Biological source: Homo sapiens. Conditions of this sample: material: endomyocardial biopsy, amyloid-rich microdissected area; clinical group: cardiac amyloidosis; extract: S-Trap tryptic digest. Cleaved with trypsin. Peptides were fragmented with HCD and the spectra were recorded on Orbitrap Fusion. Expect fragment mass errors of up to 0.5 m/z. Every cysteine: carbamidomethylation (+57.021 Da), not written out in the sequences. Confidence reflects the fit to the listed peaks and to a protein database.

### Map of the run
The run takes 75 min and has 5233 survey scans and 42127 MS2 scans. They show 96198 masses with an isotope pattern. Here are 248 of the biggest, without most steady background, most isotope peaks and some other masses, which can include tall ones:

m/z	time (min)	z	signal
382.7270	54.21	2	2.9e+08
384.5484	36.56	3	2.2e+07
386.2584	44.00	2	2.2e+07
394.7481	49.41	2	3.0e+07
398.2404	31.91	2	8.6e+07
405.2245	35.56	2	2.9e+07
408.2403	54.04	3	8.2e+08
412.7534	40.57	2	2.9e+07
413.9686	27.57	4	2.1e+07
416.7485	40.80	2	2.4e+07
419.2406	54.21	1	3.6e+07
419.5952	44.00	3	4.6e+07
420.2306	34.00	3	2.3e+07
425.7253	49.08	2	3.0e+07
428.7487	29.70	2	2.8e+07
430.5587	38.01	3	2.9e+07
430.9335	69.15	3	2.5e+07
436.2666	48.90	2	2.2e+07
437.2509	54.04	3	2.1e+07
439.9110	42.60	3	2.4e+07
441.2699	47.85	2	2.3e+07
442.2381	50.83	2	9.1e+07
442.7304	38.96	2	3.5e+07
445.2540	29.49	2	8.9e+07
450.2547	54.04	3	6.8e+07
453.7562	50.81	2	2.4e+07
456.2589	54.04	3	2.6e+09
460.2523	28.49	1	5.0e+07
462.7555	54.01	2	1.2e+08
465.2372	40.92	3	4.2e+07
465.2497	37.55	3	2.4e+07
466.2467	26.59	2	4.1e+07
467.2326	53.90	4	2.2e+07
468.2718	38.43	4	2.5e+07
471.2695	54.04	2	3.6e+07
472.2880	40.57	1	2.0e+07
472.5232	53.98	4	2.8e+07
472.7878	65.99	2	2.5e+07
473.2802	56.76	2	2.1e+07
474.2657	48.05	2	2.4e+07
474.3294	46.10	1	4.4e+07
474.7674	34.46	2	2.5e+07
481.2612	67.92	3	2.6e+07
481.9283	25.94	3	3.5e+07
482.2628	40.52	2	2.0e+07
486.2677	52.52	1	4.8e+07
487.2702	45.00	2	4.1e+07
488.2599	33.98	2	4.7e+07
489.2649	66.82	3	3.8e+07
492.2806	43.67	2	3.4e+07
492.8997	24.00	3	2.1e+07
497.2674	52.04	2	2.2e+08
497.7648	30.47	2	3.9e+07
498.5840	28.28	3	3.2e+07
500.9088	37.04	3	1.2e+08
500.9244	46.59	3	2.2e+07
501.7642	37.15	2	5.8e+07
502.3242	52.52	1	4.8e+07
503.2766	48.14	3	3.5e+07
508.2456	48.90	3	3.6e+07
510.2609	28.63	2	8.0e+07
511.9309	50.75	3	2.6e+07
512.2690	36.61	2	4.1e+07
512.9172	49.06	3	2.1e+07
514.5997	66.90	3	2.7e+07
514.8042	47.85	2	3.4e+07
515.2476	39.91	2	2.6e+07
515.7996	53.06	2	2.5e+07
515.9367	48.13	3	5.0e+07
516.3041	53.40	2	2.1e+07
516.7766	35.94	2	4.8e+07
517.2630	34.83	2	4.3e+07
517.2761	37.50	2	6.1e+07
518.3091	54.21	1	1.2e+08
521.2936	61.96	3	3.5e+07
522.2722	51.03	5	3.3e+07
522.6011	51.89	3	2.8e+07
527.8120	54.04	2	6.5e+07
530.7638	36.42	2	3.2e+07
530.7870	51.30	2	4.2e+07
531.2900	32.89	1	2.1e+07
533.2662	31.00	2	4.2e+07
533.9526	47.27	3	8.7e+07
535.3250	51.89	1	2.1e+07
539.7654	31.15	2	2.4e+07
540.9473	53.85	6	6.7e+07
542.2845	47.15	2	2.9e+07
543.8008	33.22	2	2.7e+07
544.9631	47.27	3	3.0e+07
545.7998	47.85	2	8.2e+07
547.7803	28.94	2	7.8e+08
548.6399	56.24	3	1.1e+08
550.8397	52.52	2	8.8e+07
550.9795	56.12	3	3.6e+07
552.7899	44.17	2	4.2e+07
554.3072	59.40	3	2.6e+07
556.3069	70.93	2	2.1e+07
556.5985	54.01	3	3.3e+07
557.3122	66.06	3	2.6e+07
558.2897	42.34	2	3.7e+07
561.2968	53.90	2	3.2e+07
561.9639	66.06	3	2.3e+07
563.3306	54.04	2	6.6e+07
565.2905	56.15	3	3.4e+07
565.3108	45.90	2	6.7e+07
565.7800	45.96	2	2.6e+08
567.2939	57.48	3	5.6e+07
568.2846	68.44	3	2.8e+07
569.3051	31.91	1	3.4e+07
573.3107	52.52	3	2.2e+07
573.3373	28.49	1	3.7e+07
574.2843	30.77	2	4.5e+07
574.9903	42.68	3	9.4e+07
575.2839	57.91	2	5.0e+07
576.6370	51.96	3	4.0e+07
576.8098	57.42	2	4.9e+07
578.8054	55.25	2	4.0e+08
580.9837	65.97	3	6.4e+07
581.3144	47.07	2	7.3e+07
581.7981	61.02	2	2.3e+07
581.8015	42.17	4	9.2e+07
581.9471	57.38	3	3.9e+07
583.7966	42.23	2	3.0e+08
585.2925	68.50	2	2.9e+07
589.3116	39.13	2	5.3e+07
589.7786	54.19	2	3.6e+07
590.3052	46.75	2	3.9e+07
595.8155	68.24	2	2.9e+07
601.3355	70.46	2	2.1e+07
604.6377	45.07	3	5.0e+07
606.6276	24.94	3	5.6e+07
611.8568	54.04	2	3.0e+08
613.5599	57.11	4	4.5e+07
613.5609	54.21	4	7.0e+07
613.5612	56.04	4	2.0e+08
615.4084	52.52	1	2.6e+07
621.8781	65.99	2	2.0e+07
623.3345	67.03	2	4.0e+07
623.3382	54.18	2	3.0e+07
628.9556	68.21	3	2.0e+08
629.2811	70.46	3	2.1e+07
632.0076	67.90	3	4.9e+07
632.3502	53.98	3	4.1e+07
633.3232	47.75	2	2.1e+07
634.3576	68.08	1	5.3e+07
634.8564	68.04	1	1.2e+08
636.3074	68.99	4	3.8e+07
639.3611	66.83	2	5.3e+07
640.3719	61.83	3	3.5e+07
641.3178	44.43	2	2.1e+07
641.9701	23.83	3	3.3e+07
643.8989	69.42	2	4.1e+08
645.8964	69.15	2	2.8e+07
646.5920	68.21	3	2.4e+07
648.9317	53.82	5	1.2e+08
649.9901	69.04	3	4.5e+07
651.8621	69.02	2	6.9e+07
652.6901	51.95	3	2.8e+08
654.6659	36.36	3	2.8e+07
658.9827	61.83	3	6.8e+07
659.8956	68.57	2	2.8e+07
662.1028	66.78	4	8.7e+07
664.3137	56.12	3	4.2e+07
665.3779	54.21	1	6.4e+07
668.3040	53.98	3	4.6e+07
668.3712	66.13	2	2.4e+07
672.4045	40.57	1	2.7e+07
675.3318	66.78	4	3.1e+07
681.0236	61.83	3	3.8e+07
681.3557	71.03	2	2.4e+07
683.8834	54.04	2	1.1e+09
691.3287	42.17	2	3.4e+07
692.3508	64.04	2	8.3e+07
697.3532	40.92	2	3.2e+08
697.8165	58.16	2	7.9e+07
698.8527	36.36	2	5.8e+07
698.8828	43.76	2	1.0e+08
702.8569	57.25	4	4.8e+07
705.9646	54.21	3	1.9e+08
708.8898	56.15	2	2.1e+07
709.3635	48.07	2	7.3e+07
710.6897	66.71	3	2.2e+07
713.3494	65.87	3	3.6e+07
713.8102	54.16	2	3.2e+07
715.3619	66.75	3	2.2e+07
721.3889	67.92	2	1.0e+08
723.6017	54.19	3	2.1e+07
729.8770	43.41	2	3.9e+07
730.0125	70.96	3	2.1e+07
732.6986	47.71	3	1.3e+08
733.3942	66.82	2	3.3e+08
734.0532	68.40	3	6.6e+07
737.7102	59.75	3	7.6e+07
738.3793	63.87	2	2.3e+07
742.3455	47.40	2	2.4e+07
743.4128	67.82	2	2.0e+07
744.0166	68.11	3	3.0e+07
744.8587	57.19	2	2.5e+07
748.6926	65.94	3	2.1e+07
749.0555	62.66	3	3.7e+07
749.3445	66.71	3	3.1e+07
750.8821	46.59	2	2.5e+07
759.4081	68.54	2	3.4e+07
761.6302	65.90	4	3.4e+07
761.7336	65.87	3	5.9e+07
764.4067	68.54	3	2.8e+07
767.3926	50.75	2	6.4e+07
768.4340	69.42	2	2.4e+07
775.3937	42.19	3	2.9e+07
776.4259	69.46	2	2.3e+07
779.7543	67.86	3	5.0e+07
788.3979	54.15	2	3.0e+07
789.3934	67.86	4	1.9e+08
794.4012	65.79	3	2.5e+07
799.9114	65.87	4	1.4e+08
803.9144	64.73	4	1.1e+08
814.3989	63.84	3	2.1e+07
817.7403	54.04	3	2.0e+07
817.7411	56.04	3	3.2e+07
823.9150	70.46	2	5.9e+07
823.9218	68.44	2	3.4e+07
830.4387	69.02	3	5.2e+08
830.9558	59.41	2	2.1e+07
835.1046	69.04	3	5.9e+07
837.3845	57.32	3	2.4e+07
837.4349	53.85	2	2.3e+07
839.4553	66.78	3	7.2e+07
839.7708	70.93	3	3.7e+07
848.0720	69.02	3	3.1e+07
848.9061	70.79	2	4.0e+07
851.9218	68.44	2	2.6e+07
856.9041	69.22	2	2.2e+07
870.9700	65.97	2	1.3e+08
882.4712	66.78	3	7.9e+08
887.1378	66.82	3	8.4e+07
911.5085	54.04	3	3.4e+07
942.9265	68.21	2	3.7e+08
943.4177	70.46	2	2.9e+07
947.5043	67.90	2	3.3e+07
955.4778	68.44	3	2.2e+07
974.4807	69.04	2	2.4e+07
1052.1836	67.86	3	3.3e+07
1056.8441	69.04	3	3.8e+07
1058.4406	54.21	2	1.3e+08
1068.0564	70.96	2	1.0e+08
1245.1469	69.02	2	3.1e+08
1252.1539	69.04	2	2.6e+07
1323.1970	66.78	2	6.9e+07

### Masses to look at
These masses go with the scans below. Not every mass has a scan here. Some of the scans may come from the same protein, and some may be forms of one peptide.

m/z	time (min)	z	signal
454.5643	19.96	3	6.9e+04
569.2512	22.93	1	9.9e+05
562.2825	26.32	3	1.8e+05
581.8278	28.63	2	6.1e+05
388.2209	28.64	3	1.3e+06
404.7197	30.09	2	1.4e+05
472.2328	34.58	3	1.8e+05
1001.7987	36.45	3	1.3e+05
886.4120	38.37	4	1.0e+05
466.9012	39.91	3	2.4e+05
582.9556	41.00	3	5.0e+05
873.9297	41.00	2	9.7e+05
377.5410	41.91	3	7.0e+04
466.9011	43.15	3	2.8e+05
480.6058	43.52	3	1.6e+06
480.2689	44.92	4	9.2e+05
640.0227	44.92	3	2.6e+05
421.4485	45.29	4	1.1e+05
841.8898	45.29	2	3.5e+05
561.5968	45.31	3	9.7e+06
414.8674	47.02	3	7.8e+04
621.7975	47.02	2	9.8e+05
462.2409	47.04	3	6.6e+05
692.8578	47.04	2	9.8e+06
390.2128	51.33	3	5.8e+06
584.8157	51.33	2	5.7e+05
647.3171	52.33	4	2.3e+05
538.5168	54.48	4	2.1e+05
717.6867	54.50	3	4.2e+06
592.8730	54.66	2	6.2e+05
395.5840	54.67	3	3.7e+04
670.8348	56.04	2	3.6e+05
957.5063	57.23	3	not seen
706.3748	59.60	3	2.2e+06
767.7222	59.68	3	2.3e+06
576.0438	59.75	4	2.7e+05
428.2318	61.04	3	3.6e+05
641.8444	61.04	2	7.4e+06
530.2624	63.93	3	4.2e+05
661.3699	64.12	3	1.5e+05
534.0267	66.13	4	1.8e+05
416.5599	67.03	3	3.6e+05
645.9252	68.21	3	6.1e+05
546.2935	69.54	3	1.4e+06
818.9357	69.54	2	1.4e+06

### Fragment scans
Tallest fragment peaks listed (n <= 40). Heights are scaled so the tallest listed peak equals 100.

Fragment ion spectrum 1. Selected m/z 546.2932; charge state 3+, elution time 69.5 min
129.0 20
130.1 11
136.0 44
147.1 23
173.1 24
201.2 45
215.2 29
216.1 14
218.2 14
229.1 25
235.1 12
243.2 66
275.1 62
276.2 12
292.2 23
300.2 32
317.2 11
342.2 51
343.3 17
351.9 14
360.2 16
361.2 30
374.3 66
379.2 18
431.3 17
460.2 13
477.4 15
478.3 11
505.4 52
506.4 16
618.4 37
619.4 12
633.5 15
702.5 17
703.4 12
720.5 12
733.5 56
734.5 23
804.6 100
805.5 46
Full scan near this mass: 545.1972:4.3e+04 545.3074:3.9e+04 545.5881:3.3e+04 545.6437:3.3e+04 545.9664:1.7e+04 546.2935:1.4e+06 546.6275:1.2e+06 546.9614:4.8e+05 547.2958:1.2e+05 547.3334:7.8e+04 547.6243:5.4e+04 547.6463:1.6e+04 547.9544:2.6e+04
Assignment: LEVYQSIADLMVGAK
Estimated probability: 0.99
Identified fragments: 136.0 -> imm. Y, 147.1 -> y1+, 215.2 -> a2+, 218.2 -> y2+, 243.2 -> b2+, 275.1 -> y3+, 342.2 -> b3+, 374.3 -> y4+, 477.4 -> a4+, 505.4 -> y5+ or b4+, 618.4 -> y6+, 619.4 -> y6+ M+1, 633.5 -> b5+, 702.5 -> b6-H2O+, 720.5 -> b6+, 733.5 -> y7+, 734.5 -> y7+ M+1, 804.6 -> y8+, 805.5 -> y8+ M+1

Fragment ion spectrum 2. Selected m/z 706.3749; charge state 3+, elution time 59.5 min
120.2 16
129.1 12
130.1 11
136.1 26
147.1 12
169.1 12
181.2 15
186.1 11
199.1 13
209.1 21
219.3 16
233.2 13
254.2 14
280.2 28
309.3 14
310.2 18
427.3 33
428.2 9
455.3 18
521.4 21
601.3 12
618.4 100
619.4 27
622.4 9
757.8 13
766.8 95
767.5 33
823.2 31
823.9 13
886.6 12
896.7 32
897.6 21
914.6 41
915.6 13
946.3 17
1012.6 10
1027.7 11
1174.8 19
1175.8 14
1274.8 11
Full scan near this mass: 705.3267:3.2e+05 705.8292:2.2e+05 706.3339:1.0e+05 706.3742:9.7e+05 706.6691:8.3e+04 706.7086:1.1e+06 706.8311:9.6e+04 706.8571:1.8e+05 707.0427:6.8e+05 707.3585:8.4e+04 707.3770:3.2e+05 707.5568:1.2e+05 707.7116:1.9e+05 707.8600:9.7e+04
Assignment: EPVFIPRPGITYEPPNYK
Estimated probability: 0.99
Identified fragments: 120.2 -> imm. F, 129.1 -> y1-H2O+, 136.1 -> imm. Y, 147.1 -> y1+, 199.1 -> a2+, 209.1 -> b2-H2O+, 310.2 -> y2+, 455.3 -> b4-H2O+, 521.4 -> y4+, 601.3 -> y5-NH3+, 618.4 -> y5+, 619.4 -> y5+ M+1, 766.8 -> y13++, 823.2 -> y14++, 896.7 -> y15++, 946.3 -> y16++

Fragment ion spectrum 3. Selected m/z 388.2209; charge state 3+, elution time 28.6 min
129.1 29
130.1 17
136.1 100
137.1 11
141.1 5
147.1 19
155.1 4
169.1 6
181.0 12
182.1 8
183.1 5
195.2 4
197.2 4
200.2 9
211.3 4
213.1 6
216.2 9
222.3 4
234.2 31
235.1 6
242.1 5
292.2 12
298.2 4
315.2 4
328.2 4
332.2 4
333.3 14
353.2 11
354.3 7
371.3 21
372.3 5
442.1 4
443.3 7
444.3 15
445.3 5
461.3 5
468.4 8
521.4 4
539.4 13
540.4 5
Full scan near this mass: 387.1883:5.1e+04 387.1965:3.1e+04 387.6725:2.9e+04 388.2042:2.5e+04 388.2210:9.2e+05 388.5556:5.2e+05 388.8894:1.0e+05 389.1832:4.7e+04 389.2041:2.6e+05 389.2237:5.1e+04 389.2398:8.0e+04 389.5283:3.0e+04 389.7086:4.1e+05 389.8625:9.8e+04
Assignment: KLEPAYQVSK
Estimated probability: 0.99
Identified fragments: 129.1 -> y1-H2O+, 136.1 -> imm. Y, 147.1 -> y1+, 216.2 -> y2-H2O+, 234.2 -> y2+, 242.1 -> b2+, 315.2 -> y3-H2O+, 333.3 -> y3+, 353.2 -> b3-H2O+, 371.3 -> b3+, 372.3 -> b3+ M+1, 443.3 -> y4-H2O+, 444.3 -> y4-NH3+, 445.3 -> y4-NH3+ M+1, 468.4 -> b4+, 521.4 -> b5-H2O+, 539.4 -> b5+, 540.4 -> b5+ M+1

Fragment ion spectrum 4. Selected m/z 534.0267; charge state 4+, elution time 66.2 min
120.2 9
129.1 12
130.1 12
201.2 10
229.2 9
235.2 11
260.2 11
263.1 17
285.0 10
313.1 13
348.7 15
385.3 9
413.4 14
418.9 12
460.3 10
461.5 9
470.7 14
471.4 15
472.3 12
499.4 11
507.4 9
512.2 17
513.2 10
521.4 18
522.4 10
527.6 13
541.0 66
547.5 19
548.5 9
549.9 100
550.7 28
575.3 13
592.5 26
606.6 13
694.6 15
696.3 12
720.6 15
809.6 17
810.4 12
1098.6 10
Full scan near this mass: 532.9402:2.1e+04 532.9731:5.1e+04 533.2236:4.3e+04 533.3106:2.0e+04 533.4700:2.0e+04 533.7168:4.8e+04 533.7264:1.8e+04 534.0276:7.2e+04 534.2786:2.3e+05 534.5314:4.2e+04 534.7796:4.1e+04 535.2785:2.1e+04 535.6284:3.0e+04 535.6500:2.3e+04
Assignment: RISDSHEDTGILDFSSLLK
Estimated probability: 0.99
Identified fragments: 120.2 -> imm. F, 129.1 -> a1+ or y1-H2O+, 260.2 -> y2+, 413.4 -> b7++, 460.3 -> y4+, 521.4 -> b9++, 541.0 -> b10-H2O++, 547.5 -> y5+, 548.5 -> y5+ M+1, 549.9 -> b10++, 606.6 -> b11++, 694.6 -> y6+, 696.3 -> b6+, 720.6 -> b13++, 809.6 -> y7+, 1098.6 -> b10+

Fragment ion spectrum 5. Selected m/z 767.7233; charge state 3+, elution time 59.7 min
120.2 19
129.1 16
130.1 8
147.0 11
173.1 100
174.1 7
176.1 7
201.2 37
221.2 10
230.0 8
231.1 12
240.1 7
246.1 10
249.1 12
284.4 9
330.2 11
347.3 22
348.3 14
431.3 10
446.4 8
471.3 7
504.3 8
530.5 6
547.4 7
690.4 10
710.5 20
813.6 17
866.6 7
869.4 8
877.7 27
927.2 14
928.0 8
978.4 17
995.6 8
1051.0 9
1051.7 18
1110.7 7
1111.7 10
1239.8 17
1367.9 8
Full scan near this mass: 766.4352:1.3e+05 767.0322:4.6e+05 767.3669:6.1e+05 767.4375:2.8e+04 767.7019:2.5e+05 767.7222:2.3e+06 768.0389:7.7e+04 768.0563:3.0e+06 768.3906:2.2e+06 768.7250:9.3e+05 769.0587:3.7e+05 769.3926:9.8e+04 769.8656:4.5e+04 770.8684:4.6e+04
Assignment: SIFTVEGAEKEDEGVYTVTVK
Estimated probability: 0.99
Identified fragments: 120.2 -> imm. F, 129.1 -> y1-H2O+, 147.0 -> y1+, 173.1 -> a2+, 201.2 -> b2+, 246.1 -> y2+, 330.2 -> b3-H2O+ or y3-NH3+, 347.3 -> y3+, 431.3 -> b4-H2O+, 446.4 -> y4+, 547.4 -> y5+, 710.5 -> y6+, 866.6 -> y8+, 877.7 -> y16++, 927.2 -> y17++, 978.4 -> b18++ or y9-NH3+, 995.6 -> y9+, 1051.0 -> y19++, 1110.7 -> y10+, 1239.8 -> y11+, 1367.9 -> y12+

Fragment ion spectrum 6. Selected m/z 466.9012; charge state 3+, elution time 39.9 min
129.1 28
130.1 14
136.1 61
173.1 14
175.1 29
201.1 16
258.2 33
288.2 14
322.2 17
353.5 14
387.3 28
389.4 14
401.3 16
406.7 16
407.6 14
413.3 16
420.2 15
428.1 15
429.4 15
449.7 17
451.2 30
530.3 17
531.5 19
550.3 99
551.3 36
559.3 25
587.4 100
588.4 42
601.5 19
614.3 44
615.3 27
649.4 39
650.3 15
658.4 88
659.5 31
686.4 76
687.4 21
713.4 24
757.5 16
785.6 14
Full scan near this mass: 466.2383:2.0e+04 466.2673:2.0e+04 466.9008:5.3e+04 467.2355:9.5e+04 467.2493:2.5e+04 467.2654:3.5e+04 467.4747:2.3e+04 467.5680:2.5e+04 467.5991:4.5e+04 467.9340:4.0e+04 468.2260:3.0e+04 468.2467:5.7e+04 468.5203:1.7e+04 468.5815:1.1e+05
Assignment: RMIEGVVYEM[Oxidation]R
Estimated probability: 0.99
Identified fragments: 129.1 -> a1+, 136.1 -> imm. Y, 175.1 -> y1+, 201.1 -> b3++, 288.2 -> b2+, 322.2 -> y2+, 401.3 -> b3+, 406.7 -> y6++, 451.2 -> y3+, 530.3 -> b4+, 587.4 -> b5+, 588.4 -> b5+ M+1, 614.3 -> y4+, 686.4 -> b6+, 687.4 -> b6+ M+1, 713.4 -> y5+, 785.6 -> b7+

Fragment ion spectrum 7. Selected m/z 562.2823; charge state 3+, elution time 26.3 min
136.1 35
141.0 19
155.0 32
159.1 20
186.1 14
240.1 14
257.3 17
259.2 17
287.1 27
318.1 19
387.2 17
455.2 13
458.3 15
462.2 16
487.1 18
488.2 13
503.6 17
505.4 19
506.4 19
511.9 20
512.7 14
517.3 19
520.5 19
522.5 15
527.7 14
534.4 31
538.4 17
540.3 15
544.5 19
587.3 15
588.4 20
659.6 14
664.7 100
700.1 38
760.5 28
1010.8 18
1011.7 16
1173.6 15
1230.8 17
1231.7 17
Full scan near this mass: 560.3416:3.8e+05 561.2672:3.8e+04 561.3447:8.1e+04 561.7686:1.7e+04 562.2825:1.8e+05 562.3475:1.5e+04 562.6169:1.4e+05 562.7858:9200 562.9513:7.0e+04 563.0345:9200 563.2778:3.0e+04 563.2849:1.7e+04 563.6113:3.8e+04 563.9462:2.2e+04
Assignment: TGQAPGYSYTAANK[Methyl]NK
Estimated probability: 0.75
Not ruled out: TGQAPGYSYTAANKNK[Methyl] (0.10)
The peaks do not settle the modification site.
Identified fragments, taking the likeliest candidate: 136.1 -> imm. Y, 141.0 -> b2-H2O+, 159.1 -> b2+, 259.2 -> a3+ or y4++, 287.1 -> b3+, 455.2 -> b5+, 462.2 -> y8++, 517.3 -> y4+, 540.3 -> b11-H2O++, 587.3 -> y10++, 588.4 -> y5+, 659.6 -> y6+, 664.7 -> y12++, 700.1 -> y13++, 760.5 -> y7+, 1010.8 -> y9+, 1173.6 -> y10+, 1230.8 -> y11+

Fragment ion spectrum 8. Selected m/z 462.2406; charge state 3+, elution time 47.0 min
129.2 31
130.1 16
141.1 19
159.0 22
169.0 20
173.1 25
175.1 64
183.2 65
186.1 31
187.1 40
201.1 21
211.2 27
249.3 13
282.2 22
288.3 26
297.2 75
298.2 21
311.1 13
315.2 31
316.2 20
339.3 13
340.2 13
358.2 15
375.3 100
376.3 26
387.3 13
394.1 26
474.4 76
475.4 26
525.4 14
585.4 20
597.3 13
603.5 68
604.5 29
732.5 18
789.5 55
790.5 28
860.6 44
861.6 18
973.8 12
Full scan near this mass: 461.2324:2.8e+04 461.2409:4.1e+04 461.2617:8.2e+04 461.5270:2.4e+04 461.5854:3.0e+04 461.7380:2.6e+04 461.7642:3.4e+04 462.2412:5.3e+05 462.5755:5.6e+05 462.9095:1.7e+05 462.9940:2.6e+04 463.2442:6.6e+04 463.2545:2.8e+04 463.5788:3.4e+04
Assignment: EGQPLAGEEVSIR
Estimated probability: 0.99
Identified fragments: 159.0 -> a2+, 169.0 -> b2-H2O+, 175.1 -> y1+, 187.1 -> b2+, 288.3 -> y2+, 297.2 -> b3-H2O+, 315.2 -> b3+, 375.3 -> y3+, 376.3 -> y3+ M+1, 474.4 -> y4+, 475.4 -> y4+ M+1, 525.4 -> b5+, 585.4 -> y5-H2O+, 603.5 -> y5+, 604.5 -> y5+ M+1, 732.5 -> y6+, 789.5 -> y7+, 790.5 -> y7+ M+1, 860.6 -> y8+, 861.6 -> y8+ M+1

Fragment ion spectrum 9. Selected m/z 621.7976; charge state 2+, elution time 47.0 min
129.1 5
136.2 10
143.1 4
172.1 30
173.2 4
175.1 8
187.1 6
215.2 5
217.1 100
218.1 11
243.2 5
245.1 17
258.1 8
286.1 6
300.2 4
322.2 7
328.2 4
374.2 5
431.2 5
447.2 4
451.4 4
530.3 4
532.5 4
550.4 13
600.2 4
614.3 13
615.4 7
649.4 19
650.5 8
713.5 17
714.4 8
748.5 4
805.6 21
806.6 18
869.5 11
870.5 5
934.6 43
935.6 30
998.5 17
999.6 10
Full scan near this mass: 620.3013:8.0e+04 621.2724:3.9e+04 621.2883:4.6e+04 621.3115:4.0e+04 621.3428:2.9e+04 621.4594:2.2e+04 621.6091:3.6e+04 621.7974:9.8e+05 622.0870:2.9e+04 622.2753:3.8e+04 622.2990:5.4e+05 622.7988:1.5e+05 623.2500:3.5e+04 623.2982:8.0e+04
Against scan 6, this peptide measures about 156.10 Da lighter. Recurring here: that scan's y1+, y2+, y3+, y4+ and y5+. Shifted by that mass: scan 6's b3+ to 245.1 (b2+ here), b4+ to 374.2 (b3+ here), b5+ to 431.2 (b4+ here), b6+ to 530.3 (b5+ here).
Assignment: MIEGVVYEM[Oxidation]R
Estimated probability: 0.99
Identified fragments: 136.2 -> imm. Y, 175.1 -> y1+, 217.1 -> a2+, 245.1 -> b2+, 322.2 -> y2+, 374.2 -> b3+, 431.2 -> b4+, 451.4 -> y3+, 530.3 -> b5+, 614.3 -> y4+, 615.4 -> y4+ M+1, 713.5 -> y5+, 714.4 -> y5+ M+1, 869.5 -> y7+, 870.5 -> y7+ M+1, 998.5 -> y8+, 999.6 -> y8+ M+1

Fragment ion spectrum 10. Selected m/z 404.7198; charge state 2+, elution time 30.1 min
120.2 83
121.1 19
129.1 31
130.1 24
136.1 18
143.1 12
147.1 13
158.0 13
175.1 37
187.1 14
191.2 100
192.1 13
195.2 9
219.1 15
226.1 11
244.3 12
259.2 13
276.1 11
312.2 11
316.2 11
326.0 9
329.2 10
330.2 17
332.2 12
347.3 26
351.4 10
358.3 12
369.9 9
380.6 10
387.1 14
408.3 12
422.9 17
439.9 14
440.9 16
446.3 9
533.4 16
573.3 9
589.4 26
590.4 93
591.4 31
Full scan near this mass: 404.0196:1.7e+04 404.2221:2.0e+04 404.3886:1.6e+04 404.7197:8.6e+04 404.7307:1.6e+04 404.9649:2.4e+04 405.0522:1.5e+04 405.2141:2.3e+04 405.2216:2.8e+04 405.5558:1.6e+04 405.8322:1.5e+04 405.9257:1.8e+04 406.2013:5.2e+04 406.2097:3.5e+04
Assignment: AFGSVATR
Estimated probability: 0.99
Identified fragments: 120.2 -> imm. F, 175.1 -> y1+, 191.2 -> a2+, 219.1 -> b2+, 259.2 -> y2-NH3+ or b3-NH3+, 276.1 -> y2+ or b3+, 329.2 -> y3-H2O+, 347.3 -> y3+, 446.3 -> y4+, 533.4 -> y5+ or b6+, 573.3 -> y6-NH3+, 590.4 -> y6+, 591.4 -> y6+ M+1

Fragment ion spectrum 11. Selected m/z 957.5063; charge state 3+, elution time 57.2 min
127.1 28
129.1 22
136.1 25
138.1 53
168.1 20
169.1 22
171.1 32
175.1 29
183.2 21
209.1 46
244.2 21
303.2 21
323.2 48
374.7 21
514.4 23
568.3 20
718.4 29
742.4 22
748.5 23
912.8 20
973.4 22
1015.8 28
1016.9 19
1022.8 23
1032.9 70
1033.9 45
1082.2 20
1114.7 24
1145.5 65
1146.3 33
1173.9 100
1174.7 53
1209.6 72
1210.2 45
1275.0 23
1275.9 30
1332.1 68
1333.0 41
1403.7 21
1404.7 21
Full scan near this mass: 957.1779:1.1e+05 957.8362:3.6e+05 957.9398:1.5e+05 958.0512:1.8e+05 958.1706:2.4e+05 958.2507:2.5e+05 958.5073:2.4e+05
Assignment: AHNMAGPGAPVTTTEPVTVQEILQRPR
Estimated probability: 0.90
Identified fragments: 175.1 -> y1+, 209.1 -> b2+, 323.2 -> b3+, 718.4 -> b15++ or b8-H2O+, 1032.9 -> y18++, 1145.5 -> y21++, 1173.9 -> y22++, 1209.6 -> y23++, 1275.0 -> y24++, 1332.1 -> y25++

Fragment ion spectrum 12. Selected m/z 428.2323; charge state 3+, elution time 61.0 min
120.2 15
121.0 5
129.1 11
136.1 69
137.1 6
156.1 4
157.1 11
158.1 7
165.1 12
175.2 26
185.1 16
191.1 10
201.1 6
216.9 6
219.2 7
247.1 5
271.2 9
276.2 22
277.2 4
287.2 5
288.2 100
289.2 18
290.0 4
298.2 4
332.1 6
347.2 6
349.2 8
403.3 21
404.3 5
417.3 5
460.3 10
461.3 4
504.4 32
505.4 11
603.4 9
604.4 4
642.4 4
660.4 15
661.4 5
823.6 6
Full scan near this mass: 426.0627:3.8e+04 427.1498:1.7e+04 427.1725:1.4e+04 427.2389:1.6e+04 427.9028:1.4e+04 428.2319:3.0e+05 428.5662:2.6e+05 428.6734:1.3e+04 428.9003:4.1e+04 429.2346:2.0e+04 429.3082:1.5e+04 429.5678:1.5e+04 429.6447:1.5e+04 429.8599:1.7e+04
Assignment: IAFQYGVTDLR
Estimated probability: 0.99
Identified fragments: 120.2 -> imm. F, 136.1 -> imm. Y, 157.1 -> a2+ or y1-H2O+, 175.2 -> y1+, 185.1 -> b2+, 271.2 -> y2-NH3+, 288.2 -> y2+, 403.3 -> y3+, 404.3 -> y3+ M+1, 460.3 -> b4+, 461.3 -> b4+ M+1, 504.4 -> y4+, 505.4 -> y4+ M+1, 603.4 -> y5+, 604.4 -> y5+ M+1, 642.4 -> y6-H2O+, 660.4 -> y6+, 661.4 -> y6+ M+1, 823.6 -> y7+

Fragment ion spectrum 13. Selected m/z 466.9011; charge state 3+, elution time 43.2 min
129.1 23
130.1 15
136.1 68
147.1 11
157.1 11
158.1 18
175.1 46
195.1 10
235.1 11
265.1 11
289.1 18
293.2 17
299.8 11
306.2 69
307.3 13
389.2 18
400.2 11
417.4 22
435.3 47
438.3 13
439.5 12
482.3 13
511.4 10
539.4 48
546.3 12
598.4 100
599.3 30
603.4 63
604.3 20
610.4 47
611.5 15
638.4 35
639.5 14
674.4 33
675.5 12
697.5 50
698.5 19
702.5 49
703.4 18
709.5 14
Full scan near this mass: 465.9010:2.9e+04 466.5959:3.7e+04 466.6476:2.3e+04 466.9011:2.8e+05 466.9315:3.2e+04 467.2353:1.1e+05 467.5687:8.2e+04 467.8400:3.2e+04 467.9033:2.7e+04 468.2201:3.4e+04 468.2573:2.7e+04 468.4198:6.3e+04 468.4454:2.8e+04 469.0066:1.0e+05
Assignment: RM[Oxidation]IEGVVYEMR
Estimated probability: 0.99
Identified fragments: 136.1 -> imm. Y, 175.1 -> y1+, 293.2 -> b5-H2O++, 299.8 -> y4++, 306.2 -> y2+, 417.4 -> b3+, 435.3 -> y3+, 546.3 -> b4+, 598.4 -> y4+, 599.3 -> y4+ M+1, 603.4 -> b5+, 604.3 -> b5+ M+1, 697.5 -> y5+, 698.5 -> y5+ M+1, 702.5 -> b6+, 703.4 -> b6+ M+1

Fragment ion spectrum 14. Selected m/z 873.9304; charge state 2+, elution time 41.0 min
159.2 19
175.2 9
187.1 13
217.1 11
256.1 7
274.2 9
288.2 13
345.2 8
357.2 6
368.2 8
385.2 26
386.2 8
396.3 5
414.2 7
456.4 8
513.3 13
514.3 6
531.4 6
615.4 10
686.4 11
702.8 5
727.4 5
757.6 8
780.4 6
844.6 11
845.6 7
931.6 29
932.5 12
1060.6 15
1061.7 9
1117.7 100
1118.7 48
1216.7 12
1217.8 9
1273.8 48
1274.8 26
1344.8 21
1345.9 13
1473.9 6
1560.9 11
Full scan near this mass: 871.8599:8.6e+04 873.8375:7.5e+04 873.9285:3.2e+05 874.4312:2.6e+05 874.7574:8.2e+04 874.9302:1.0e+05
Assignment: SVSEAGVGESSAATEPIR
Estimated probability: 0.99
Identified fragments: 159.2 -> a2+, 175.2 -> y1+, 187.1 -> b2+, 256.1 -> b3-H2O+, 274.2 -> b3+, 288.2 -> y2+, 368.2 -> y3-NH3+, 385.2 -> y3+ or b4-H2O+, 456.4 -> b5-H2O+, 513.3 -> b6-H2O+, 531.4 -> b6+, 615.4 -> y5+, 686.4 -> y6+, 757.6 -> y7+, 844.6 -> y8+, 845.6 -> y8+ M+1, 931.6 -> y9+, 932.5 -> y9+ M+1, 1060.6 -> y10+, 1117.7 -> y11+, 1118.7 -> y11+ M+1, 1216.7 -> y12+, 1217.8 -> y12+ M+1, 1273.8 -> y13+, 1274.8 -> y13+ M+1, 1344.8 -> y14+, 1345.9 -> y14+ M+1, 1473.9 -> y15+, 1560.9 -> y16+

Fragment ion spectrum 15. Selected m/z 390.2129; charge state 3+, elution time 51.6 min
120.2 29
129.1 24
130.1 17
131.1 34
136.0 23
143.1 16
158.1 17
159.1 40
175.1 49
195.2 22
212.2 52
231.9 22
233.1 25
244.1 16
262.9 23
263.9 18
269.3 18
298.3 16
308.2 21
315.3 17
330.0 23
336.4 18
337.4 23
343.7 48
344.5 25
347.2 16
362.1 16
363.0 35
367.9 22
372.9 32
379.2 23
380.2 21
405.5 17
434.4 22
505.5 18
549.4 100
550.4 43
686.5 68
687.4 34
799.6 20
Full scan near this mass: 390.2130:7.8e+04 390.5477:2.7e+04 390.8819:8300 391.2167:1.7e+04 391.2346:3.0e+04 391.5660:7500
Assignment: TGPNLHGLFGR
Estimated probability: 0.99
Identified fragments: 120.2 -> imm. F, 131.1 -> a2+, 158.1 -> y1-NH3+, 159.1 -> b2+, 175.1 -> y1+, 231.9 -> y2+, 233.1 -> b5-H2O++, 343.7 -> y6++, 362.1 -> y3-NH3+, 379.2 -> y3+, 549.4 -> y5+, 550.4 -> y5+ M+1, 686.5 -> y6+, 687.4 -> y6+ M+1, 799.6 -> y7+

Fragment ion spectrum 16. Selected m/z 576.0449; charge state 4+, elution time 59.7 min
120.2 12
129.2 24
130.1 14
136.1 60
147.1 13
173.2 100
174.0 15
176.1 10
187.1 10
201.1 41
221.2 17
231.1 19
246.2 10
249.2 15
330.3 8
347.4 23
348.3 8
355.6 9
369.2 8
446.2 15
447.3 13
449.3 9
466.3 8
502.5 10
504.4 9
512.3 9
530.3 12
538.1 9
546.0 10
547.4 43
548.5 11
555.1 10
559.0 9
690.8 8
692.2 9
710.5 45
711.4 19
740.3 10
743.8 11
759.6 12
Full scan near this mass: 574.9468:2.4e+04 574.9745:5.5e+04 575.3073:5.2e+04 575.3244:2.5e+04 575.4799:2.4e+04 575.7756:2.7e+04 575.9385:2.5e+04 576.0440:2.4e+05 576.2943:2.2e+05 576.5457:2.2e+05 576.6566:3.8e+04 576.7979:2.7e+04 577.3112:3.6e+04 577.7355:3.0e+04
Same neutral mass as scan 5, in a different charge state and at about the same time. Recurring here: scan 5's b2+, y1+, y2+, y3+, y4+, y5+ and y6+.
Assignment: SIFTVEGAEKEDEGVYTVTVK
Estimated probability: 0.99
Identified fragments: 120.2 -> imm. F, 129.2 -> y1-H2O+, 136.1 -> imm. Y, 147.1 -> y1+, 173.2 -> a2+, 201.1 -> b2+, 246.2 -> y2+, 330.3 -> b3-H2O+ or y3-NH3+, 347.4 -> y3+, 446.2 -> y4+, 449.3 -> b4+, 530.3 -> b5-H2O+ or y5-NH3+, 547.4 -> y5+, 548.5 -> y5+ M+1, 710.5 -> y6+, 711.4 -> y6+ M+1

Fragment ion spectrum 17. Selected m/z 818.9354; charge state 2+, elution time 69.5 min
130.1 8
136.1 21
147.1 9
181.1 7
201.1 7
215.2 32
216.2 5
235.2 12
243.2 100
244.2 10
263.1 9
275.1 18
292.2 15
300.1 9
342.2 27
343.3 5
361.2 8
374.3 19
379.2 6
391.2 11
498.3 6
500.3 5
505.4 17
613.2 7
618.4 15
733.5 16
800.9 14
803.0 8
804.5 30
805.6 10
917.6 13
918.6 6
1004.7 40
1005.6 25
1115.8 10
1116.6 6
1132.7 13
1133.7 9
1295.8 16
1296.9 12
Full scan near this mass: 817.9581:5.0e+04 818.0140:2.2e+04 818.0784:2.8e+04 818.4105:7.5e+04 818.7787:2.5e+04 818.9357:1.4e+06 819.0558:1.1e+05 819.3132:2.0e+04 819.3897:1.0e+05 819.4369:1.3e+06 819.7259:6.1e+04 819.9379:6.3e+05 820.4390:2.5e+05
The same neutral mass as scan 1, in a different charge state and at about the same time. Recurring here: scan 1's b2+, b3+, y1+, y3+, y4+, y6+, y7+ and y8+.
Assignment: LEVYQSIADLMVGAK
Estimated probability: 0.99
Identified fragments: 130.1 -> y1-NH3+, 136.1 -> imm. Y, 147.1 -> y1+, 215.2 -> a2+, 243.2 -> b2+, 275.1 -> y3+, 342.2 -> b3+, 374.3 -> y4+, 505.4 -> y5+ or b4+, 618.4 -> y6+, 733.5 -> y7+, 804.5 -> y8+, 805.6 -> y8+ M+1, 917.6 -> y9+, 918.6 -> y9+ M+1, 1004.7 -> y10+, 1005.6 -> y10+ M+1, 1132.7 -> y11+ or b10+, 1295.8 -> y12+, 1296.9 -> y12+ M+1

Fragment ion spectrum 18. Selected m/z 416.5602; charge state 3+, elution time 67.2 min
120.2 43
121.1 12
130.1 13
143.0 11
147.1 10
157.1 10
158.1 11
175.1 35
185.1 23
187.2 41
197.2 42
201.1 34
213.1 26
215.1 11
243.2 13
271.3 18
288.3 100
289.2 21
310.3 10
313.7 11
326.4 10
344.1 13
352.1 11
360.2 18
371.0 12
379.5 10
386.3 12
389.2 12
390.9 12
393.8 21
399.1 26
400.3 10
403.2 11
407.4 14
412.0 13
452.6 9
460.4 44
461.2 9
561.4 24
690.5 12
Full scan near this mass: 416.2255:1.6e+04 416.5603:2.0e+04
Assignment: ITLPDFTGDLR
Estimated probability: 0.99
Identified fragments: 120.2 -> imm. F, 157.1 -> y1-H2O+, 158.1 -> y1-NH3+, 175.1 -> y1+, 187.2 -> a2+, 197.2 -> b2-H2O+, 215.1 -> b2+, 288.3 -> y2+, 310.3 -> b3-H2O+, 403.2 -> y3+, 460.4 -> y4+, 461.2 -> y4+ M+1, 561.4 -> y5+

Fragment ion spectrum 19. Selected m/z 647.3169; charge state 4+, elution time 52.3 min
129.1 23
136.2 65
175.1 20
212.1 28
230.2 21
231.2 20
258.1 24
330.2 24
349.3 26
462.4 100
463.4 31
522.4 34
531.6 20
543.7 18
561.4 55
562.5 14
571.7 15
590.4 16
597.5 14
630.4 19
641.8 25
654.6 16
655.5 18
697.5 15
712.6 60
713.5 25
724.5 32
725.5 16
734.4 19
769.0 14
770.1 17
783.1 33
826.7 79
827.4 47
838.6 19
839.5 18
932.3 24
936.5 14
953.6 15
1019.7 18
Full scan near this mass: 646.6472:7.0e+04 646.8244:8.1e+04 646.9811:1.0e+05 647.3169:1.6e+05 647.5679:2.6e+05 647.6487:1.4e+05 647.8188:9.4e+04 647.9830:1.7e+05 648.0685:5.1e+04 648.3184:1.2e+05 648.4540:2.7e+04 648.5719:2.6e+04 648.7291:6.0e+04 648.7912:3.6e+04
Assignment: TD[Methyl]LNHENLKGGDDLDPNYVLSSR
Estimated probability: 0.35
Not ruled out: TDLNHENLK[Methyl]GGDDLDPNYVLSSR (0.35); TDLNHENLKGGD[Methyl]DLDPNYVLSSR (0.05)
The peaks do not settle the modification site.
Identified fragments, taking the likeliest candidate: 136.2 -> imm. Y, 175.1 -> y1+ or y3++, 349.3 -> y3+, 462.4 -> y4+, 463.4 -> y4+ M+1, 561.4 -> y5+, 562.5 -> y5+ M+1, 597.5 -> b11++, 697.5 -> y12++, 712.6 -> b13++, 724.5 -> y6+, 725.5 -> y6+ M+1, 769.0 -> b14++, 826.7 -> b15++, 838.6 -> y7+, 932.3 -> y17++ or b17++

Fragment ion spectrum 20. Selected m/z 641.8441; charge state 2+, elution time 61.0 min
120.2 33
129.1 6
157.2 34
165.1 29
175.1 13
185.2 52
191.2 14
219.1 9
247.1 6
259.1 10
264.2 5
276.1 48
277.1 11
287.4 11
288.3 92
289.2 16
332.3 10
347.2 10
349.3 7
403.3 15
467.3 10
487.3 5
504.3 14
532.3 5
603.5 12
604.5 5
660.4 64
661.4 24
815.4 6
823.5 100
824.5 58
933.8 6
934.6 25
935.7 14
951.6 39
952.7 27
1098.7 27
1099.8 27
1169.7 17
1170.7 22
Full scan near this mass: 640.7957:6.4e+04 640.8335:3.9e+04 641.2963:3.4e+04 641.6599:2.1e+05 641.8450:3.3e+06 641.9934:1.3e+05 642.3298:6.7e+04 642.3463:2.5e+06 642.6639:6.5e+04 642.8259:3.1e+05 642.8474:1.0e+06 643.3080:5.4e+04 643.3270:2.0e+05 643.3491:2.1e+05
The same neutral mass as scan 12, at another charge and at about the same time. The peaks in common include scan 12's b2+, y1+, y2+, y3+, y4+, y5+, y6+ and y7+.
Assignment: IAFQYGVTDLR
Estimated probability: 0.99
Identified fragments: 120.2 -> imm. F, 157.2 -> a2+, 175.1 -> y1+, 185.2 -> b2+, 288.3 -> y2+, 332.3 -> b3+, 403.3 -> y3+, 467.3 -> y8-H2O++, 487.3 -> y4-NH3+, 504.3 -> y4+, 603.5 -> y5+, 604.5 -> y5+ M+1, 660.4 -> y6+, 661.4 -> y6+ M+1, 823.5 -> y7+, 824.5 -> y7+ M+1, 934.6 -> y8-NH3+, 935.7 -> y8-NH3+ M+1, 951.6 -> y8+, 952.7 -> y8+ M+1, 1098.7 -> y9+, 1169.7 -> y10+

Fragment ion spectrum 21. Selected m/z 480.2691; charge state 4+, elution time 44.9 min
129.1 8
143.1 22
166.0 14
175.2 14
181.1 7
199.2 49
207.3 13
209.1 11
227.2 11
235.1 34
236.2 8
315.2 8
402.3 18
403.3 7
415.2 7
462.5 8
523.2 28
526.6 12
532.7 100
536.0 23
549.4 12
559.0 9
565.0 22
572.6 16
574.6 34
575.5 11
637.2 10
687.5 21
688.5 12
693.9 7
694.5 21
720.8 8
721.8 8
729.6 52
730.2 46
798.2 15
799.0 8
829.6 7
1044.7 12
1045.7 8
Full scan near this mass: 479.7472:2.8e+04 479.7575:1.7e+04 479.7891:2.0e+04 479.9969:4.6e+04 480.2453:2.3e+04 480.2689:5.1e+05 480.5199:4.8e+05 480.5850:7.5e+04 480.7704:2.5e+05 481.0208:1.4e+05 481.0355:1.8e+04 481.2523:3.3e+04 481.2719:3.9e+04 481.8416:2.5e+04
Assignment: LLPHANEVSQK[Methyl]IGDNLR
Estimated probability: 0.90
Identified fragments: 175.2 -> y1+, 199.2 -> a2+, 209.1 -> b2-H2O+, 227.2 -> b2+, 402.3 -> y3+, 403.3 -> y3+ M+1, 523.2 -> y9++, 532.7 -> y14+++, 565.0 -> y15+++, 572.6 -> y10++, 574.6 -> y5+, 575.5 -> y5+ M+1, 637.2 -> y11++, 687.5 -> y6+, 688.5 -> y6+ M+1, 693.9 -> y12++, 729.6 -> y13++, 798.2 -> y14++, 829.6 -> y7+, 1044.7 -> y9+, 1045.7 -> y9+ M+1

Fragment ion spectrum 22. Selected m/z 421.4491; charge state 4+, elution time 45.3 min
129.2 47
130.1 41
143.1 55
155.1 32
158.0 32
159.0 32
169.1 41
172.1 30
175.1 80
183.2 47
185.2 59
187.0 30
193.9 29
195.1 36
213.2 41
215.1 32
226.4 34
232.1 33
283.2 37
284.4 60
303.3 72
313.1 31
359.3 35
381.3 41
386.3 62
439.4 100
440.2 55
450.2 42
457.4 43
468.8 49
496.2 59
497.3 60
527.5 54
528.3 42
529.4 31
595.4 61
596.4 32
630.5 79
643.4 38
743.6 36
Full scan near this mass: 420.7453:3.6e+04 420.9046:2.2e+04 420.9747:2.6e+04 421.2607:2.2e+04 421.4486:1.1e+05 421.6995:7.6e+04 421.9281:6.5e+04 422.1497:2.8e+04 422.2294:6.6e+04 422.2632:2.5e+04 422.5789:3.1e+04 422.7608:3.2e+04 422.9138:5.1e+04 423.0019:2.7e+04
Assignment: DWHGVPGQVDAAM[Oxidation]AGR
Estimated probability: 0.90
Identified fragments: 159.0 -> imm. W, 175.1 -> y1+, 232.1 -> y2+, 303.3 -> y3+, 439.4 -> b8++, 450.2 -> y4+, 496.2 -> b4+ or y10++

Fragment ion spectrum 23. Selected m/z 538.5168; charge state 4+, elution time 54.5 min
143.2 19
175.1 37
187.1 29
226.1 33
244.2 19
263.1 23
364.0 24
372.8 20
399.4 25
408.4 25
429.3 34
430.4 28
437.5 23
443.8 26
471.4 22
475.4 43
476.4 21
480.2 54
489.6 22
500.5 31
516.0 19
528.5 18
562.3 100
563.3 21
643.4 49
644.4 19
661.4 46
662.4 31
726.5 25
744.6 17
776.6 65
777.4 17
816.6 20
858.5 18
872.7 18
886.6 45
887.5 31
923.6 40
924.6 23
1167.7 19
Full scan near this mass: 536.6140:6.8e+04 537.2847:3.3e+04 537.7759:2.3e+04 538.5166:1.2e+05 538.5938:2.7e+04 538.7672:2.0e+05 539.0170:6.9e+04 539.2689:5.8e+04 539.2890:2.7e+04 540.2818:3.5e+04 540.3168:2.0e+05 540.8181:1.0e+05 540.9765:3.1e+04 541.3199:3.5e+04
Assignment: RGTGGVDTAAVGSVFDVSNADR
Estimated probability: 0.99
Identified fragments: 175.1 -> y1+, 372.8 -> b8++, 408.4 -> b9++, 429.3 -> b5+, 443.8 -> b10++, 475.4 -> y4+, 528.5 -> b6+, 562.3 -> y5+, 563.3 -> y5+ M+1, 643.4 -> b7+, 661.4 -> y6+, 726.5 -> b8-H2O+, 744.6 -> b8+, 776.6 -> y7+, 777.4 -> y7+ M+1, 858.5 -> a10+, 886.6 -> b10+, 887.5 -> b10+ M+1, 923.6 -> y8+, 924.6 -> y8+ M+1

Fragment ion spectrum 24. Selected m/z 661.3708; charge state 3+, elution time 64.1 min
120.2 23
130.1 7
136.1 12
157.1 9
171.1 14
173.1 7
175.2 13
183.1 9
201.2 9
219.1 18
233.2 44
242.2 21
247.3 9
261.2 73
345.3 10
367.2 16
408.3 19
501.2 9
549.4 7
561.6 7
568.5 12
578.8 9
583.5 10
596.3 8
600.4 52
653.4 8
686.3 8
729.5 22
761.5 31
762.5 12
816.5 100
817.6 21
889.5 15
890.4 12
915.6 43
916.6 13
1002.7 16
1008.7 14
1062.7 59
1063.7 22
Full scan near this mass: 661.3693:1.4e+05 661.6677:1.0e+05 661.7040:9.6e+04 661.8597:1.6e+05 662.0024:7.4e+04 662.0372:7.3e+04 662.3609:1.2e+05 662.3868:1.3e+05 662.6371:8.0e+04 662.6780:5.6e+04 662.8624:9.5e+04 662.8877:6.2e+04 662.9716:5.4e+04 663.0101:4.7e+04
Assignment: IGALSATPLK[Formyl]IQGTEEGIR
Estimated probability: 0.35
Identified fragments: 157.1 -> y1-H2O+, 171.1 -> b2+, 173.1 -> y3++, 175.2 -> y1+, 242.2 -> b3+, 345.3 -> y3+, 596.3 -> b7-H2O+, 761.5 -> y7+, 762.5 -> y7+ M+1, 889.5 -> y8+, 1002.7 -> y9+

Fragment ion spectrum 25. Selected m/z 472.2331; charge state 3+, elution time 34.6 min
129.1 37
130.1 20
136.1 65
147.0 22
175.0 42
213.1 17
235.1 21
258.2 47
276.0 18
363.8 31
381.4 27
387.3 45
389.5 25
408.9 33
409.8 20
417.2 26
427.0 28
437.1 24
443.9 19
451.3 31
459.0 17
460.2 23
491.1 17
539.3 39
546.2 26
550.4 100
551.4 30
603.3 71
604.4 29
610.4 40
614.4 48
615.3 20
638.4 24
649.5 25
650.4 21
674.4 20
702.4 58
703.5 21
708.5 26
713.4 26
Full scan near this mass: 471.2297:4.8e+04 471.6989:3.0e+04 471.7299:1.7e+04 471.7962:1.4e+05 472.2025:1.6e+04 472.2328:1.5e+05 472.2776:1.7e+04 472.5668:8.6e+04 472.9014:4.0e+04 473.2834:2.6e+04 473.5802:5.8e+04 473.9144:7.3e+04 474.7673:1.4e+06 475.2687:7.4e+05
Relative to scan 6, this peptide measures about 16.00 Da heavier. The peaks in common include scan 6's y1+, y3+, y4+ and y5+. Shifted by that mass: scan 6's b3+ to 417.2, b4+ to 546.2, b5+ to 603.3, b6+ to 702.4.
Assignment: RM[Oxidation]IEGVVYEM[Oxidation]R
Estimated probability: 0.99
Identified fragments: 129.1 -> a1+, 136.1 -> imm. Y, 175.0 -> y1+, 417.2 -> b3+, 451.3 -> y3+, 546.2 -> b4+, 603.3 -> b5+, 604.4 -> b5+ M+1, 614.4 -> y4+, 615.3 -> y4+ M+1, 702.4 -> b6+, 703.5 -> b6+ M+1, 713.4 -> y5+

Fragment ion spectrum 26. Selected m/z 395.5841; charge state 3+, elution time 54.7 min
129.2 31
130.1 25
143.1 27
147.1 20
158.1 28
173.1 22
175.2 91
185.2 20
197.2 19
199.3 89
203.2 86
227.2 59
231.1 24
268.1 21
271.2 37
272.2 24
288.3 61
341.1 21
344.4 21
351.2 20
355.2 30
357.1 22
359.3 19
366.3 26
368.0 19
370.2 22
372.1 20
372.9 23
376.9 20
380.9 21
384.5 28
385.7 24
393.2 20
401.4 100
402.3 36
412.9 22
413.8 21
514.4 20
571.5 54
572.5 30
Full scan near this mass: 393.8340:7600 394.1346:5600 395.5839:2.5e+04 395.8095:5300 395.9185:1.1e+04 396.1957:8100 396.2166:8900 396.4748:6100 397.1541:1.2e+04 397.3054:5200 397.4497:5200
Assignment: IIATSQGLLIR
Estimated probability: 0.99
Identified fragments: 158.1 -> y1-NH3+, 175.2 -> y1+, 199.3 -> a2+, 227.2 -> b2+, 288.3 -> y2+, 401.4 -> y3+, 402.3 -> y3+ M+1, 514.4 -> y4+, 571.5 -> y5+

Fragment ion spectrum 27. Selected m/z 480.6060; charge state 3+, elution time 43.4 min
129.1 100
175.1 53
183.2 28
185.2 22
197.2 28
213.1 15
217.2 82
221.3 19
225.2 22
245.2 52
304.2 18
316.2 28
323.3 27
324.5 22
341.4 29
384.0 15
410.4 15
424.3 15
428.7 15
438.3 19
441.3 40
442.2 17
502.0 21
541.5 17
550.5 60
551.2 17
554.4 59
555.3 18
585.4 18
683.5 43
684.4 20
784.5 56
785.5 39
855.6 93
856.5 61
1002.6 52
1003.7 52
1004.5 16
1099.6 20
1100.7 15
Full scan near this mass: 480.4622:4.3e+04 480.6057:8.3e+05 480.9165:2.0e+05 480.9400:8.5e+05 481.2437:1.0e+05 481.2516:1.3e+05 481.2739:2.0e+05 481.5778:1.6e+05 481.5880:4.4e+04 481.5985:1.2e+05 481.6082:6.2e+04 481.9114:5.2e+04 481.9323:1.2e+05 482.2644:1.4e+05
Assignment: KLVPFATELHER
Estimated probability: 0.99
Identified fragments: 175.1 -> y1+, 221.3 -> y3++, 225.2 -> b2-NH3+, 304.2 -> y2+, 323.3 -> b3-H2O+, 341.4 -> b3+, 384.0 -> y6-H2O++, 424.3 -> y3-NH3+, 428.7 -> y7++, 438.3 -> b4+ or y11+++, 441.3 -> y3+, 502.0 -> y8++, 541.5 -> y9-H2O++, 550.5 -> y9++, 554.4 -> y4+, 555.3 -> y4+ M+1, 585.4 -> b5+, 683.5 -> y5+, 684.4 -> y5+ M+1, 784.5 -> y6+, 855.6 -> y7+, 856.5 -> y7+ M+1, 1002.6 -> y8+, 1099.6 -> y9+, 1100.7 -> y9+ M+1

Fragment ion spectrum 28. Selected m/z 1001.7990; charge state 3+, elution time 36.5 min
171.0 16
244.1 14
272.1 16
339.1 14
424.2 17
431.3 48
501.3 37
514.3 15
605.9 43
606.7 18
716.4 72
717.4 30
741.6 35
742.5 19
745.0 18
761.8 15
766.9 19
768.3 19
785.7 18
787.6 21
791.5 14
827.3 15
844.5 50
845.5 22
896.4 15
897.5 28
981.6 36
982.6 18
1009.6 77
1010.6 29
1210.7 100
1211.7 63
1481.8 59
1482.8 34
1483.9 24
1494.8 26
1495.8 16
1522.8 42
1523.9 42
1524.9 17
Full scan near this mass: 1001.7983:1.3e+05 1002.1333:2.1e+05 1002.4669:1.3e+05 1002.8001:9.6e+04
Assignment: GDRGDP[Oxidation]GPAGLP[Oxidation]GSQGAP[Oxidation]GTP[Oxidation]GPVGAP[Oxidation]GDAGQR
Estimated probability: 0.35
Identified fragments: 431.3 -> y4+, 501.3 -> b5+, 605.9 -> y13++, 716.4 -> y7+, 717.4 -> y7+ M+1, 741.6 -> y16++, 761.8 -> b17++, 787.6 -> y8+, 844.5 -> y9+, 845.5 -> y9+ M+1, 896.4 -> b10+, 897.5 -> b20++, 1009.6 -> b11+, 1010.6 -> b11+ M+1, 1210.7 -> y13+, 1211.7 -> y13+ M+1, 1481.8 -> y16+, 1482.8 -> y16+ M+1, 1494.8 -> a17+, 1522.8 -> b17+, 1523.9 -> b17+ M+1

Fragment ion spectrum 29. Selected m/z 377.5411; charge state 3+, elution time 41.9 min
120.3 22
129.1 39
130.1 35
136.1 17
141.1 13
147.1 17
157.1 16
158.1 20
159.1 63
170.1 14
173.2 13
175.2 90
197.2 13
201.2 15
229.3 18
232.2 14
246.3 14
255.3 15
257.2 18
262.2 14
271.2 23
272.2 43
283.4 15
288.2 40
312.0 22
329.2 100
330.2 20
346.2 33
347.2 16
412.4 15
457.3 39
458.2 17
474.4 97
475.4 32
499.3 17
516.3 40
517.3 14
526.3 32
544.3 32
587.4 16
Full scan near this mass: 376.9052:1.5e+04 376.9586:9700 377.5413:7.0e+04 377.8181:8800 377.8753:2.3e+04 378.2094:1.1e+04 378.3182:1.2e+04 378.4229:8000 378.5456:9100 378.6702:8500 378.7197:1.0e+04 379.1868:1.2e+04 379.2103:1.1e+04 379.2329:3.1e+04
Assignment: RGDQSLWIR
Estimated probability: 0.99
Identified fragments: 129.1 -> a1+, 157.1 -> y1-H2O+, 158.1 -> y1-NH3+, 159.1 -> imm. W, 175.2 -> y1+, 197.2 -> b2-NH3+, 229.3 -> b4++, 271.2 -> y2-NH3+, 288.2 -> y2+, 329.2 -> b3+ or b6++, 457.3 -> b4+, 474.4 -> y3+, 475.4 -> y3+ M+1, 544.3 -> b5+, 587.4 -> y4+

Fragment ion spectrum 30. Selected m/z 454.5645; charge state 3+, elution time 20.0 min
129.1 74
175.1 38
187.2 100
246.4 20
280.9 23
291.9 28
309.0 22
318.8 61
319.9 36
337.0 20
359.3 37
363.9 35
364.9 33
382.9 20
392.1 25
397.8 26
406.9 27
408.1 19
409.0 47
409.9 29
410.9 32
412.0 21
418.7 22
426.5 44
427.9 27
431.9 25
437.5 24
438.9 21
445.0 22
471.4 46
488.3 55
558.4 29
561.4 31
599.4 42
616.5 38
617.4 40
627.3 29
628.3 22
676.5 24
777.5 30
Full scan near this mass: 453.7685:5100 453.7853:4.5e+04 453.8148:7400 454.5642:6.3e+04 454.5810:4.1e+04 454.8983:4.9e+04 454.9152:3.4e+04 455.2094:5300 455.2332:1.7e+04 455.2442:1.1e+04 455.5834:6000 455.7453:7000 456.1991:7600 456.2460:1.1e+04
Assignment: QRADSSTQELAR
Estimated probability: 0.99
Identified fragments: 175.1 -> y1+, 246.4 -> y2+, 309.0 -> y5++, 359.3 -> y3+, 471.4 -> b4+, 488.3 -> y4+, 558.4 -> b5+, 616.5 -> y5+, 617.4 -> y11++

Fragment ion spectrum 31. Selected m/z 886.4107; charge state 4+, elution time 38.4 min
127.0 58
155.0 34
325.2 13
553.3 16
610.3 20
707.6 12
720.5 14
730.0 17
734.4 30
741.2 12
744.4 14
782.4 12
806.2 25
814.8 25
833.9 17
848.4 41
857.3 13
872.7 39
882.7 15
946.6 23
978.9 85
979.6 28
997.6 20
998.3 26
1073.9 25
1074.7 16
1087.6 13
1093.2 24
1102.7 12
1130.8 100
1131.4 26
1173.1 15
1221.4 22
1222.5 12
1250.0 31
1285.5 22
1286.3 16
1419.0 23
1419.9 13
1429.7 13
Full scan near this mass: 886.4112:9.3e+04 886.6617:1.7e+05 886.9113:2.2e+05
Assignment: GPP[Oxidation]GPMGPPGLAGP[Oxidation]PGESGREGAP[Oxidation]GAEGSP[Oxidation]GRDGSP[Oxidation]GAK
Estimated probability: 0.25
Not ruled out: GPPGP[Oxidation]MGPPGLAGPP[Oxidation]GESGREGAP[Oxidation]GAEGSP[Oxidation]GRDGSP[Oxidation]GAK (0.10)
The peaks do not settle the modification site.
Identified fragments, taking the likeliest candidate: 127.0 -> a2+, 155.0 -> b2+, 325.2 -> b4+, 553.3 -> b6+, 610.3 -> b7+, 707.6 -> b8+, 744.4 -> y16++ or y24+++, 814.8 -> y26+++, 857.3 -> y28+++, 872.7 -> y19++, 979.6 -> y21++, 997.6 -> y33+++, 1073.9 -> y35+++, 1087.6 -> y23++, 1102.7 -> b13+, 1221.4 -> y26++, 1250.0 -> y27++, 1285.5 -> y28++ or b29++, 1419.0 -> y31++

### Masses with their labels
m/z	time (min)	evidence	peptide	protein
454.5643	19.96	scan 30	QRADSSTQELAR	SYNPO2L
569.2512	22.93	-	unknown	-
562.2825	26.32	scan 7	TGQAPGYSYTAANK[Methyl]NK (site uncertain)	CYCS
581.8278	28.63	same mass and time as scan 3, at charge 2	KLEPAYQVSK	MYBPC3
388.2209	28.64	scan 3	KLEPAYQVSK	MYBPC3
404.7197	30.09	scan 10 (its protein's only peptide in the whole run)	AFGSVATR	GALNT16 (rests on one peptide)
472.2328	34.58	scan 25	RM[Oxidation]IEGVVYEM[Oxidation]R	MYBPC3
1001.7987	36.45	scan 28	GDRGDP[Oxidation]GPAGLP[Oxidation]GSQGAP[Oxidation]GTP[Oxidation]GPVGAP[Oxidation]GDAGQR (only a guess)	COL5A2, if the peptide is right
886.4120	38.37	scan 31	GPP[Oxidation]GPMGPPGLAGP[Oxidation]PGESGREGAP[Oxidation]GAEGSP[Oxidation]GRDGSP[Oxidation]GAK (only a guess)	COL1A1, if the peptide is right
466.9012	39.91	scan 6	RMIEGVVYEM[Oxidation]R	MYBPC3
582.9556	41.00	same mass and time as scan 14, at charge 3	SVSEAGVGESSAATEPIR	MYOM3
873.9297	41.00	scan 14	SVSEAGVGESSAATEPIR	MYOM3
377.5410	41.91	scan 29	RGDQSLWIR	NTN1
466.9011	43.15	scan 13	RM[Oxidation]IEGVVYEMR	MYBPC3
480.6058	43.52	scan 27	KLVPFATELHER	APOA4
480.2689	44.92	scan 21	LLPHANEVSQK[Methyl]IGDNLR	APOA4
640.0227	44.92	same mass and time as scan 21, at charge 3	LLPHANEVSQK[Methyl]IGDNLR	APOA4
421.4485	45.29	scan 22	DWHGVPGQVDAAM[Oxidation]AGR	VTN
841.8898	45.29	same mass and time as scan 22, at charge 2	DWHGVPGQVDAAM[Oxidation]AGR	VTN
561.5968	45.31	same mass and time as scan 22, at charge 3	DWHGVPGQVDAAM[Oxidation]AGR	VTN
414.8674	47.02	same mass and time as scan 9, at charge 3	MIEGVVYEM[Oxidation]R	MYBPC3
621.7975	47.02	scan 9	MIEGVVYEM[Oxidation]R	MYBPC3
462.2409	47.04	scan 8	EGQPLAGEEVSIR	MYBPC3
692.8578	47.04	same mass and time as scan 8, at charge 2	EGQPLAGEEVSIR	MYBPC3
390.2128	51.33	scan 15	TGPNLHGLFGR	CYCS
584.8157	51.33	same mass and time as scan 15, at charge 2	TGPNLHGLFGR	CYCS
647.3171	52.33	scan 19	TD[Methyl]LNHENLKGGDDLDPNYVLSSR (only a guess)	CKM, if the peptide is right
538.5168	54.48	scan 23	RGTGGVDTAAVGSVFDVSNADR	CKM
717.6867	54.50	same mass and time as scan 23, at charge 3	RGTGGVDTAAVGSVFDVSNADR	CKM
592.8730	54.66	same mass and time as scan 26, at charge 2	IIATSQGLLIR	SEMA3C
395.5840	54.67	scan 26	IIATSQGLLIR	SEMA3C
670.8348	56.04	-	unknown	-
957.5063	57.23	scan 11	AHNMAGPGAPVTTTEPVTVQEILQRPR	MYBPC3
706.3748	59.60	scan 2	EPVFIPRPGITYEPPNYK	MYBPC3
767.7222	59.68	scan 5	SIFTVEGAEKEDEGVYTVTVK	MYBPC3
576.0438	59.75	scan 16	SIFTVEGAEKEDEGVYTVTVK	MYBPC3
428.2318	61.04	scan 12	IAFQYGVTDLR	MYBPC3
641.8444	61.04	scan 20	IAFQYGVTDLR	MYBPC3
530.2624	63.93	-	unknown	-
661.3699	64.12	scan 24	IGALSATPLK[Formyl]IQGTEEGIR (only a guess)	MYOM3, if the peptide is right
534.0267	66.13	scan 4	RISDSHEDTGILDFSSLLK	MYBPC3
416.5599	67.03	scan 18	ITLPDFTGDLR	LBP
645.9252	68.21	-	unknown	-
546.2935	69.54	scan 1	LEVYQSIADLMVGAK	MYBPC3
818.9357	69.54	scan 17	LEVYQSIADLMVGAK	MYBPC3

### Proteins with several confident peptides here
- Scans 1, 2, 3, 4, 5, 6, 8, 9, 11, 12, 13, 16, 17, 20 and 25: 10 peptides of Myosin-binding protein C, cardiac-type (MYBPC3, Q14896). These scans cover residues 282-300, 336-346, 368-377, 545-559, 734-754, 835-845, 946-972, 1010-1022 and 1156-1173 of its 1274 residues.
- Scans 7 and 15: 2 peptides of Cytochrome c (CYCS, P99999). These scans cover residues 29-39 and 41-56 of its 105 residues.
- Scans 21 and 27: 2 peptides of Apolipoprotein A-IV (APOA4, P06727). These scans cover residues 79-90 and 113-129 of its 396 residues.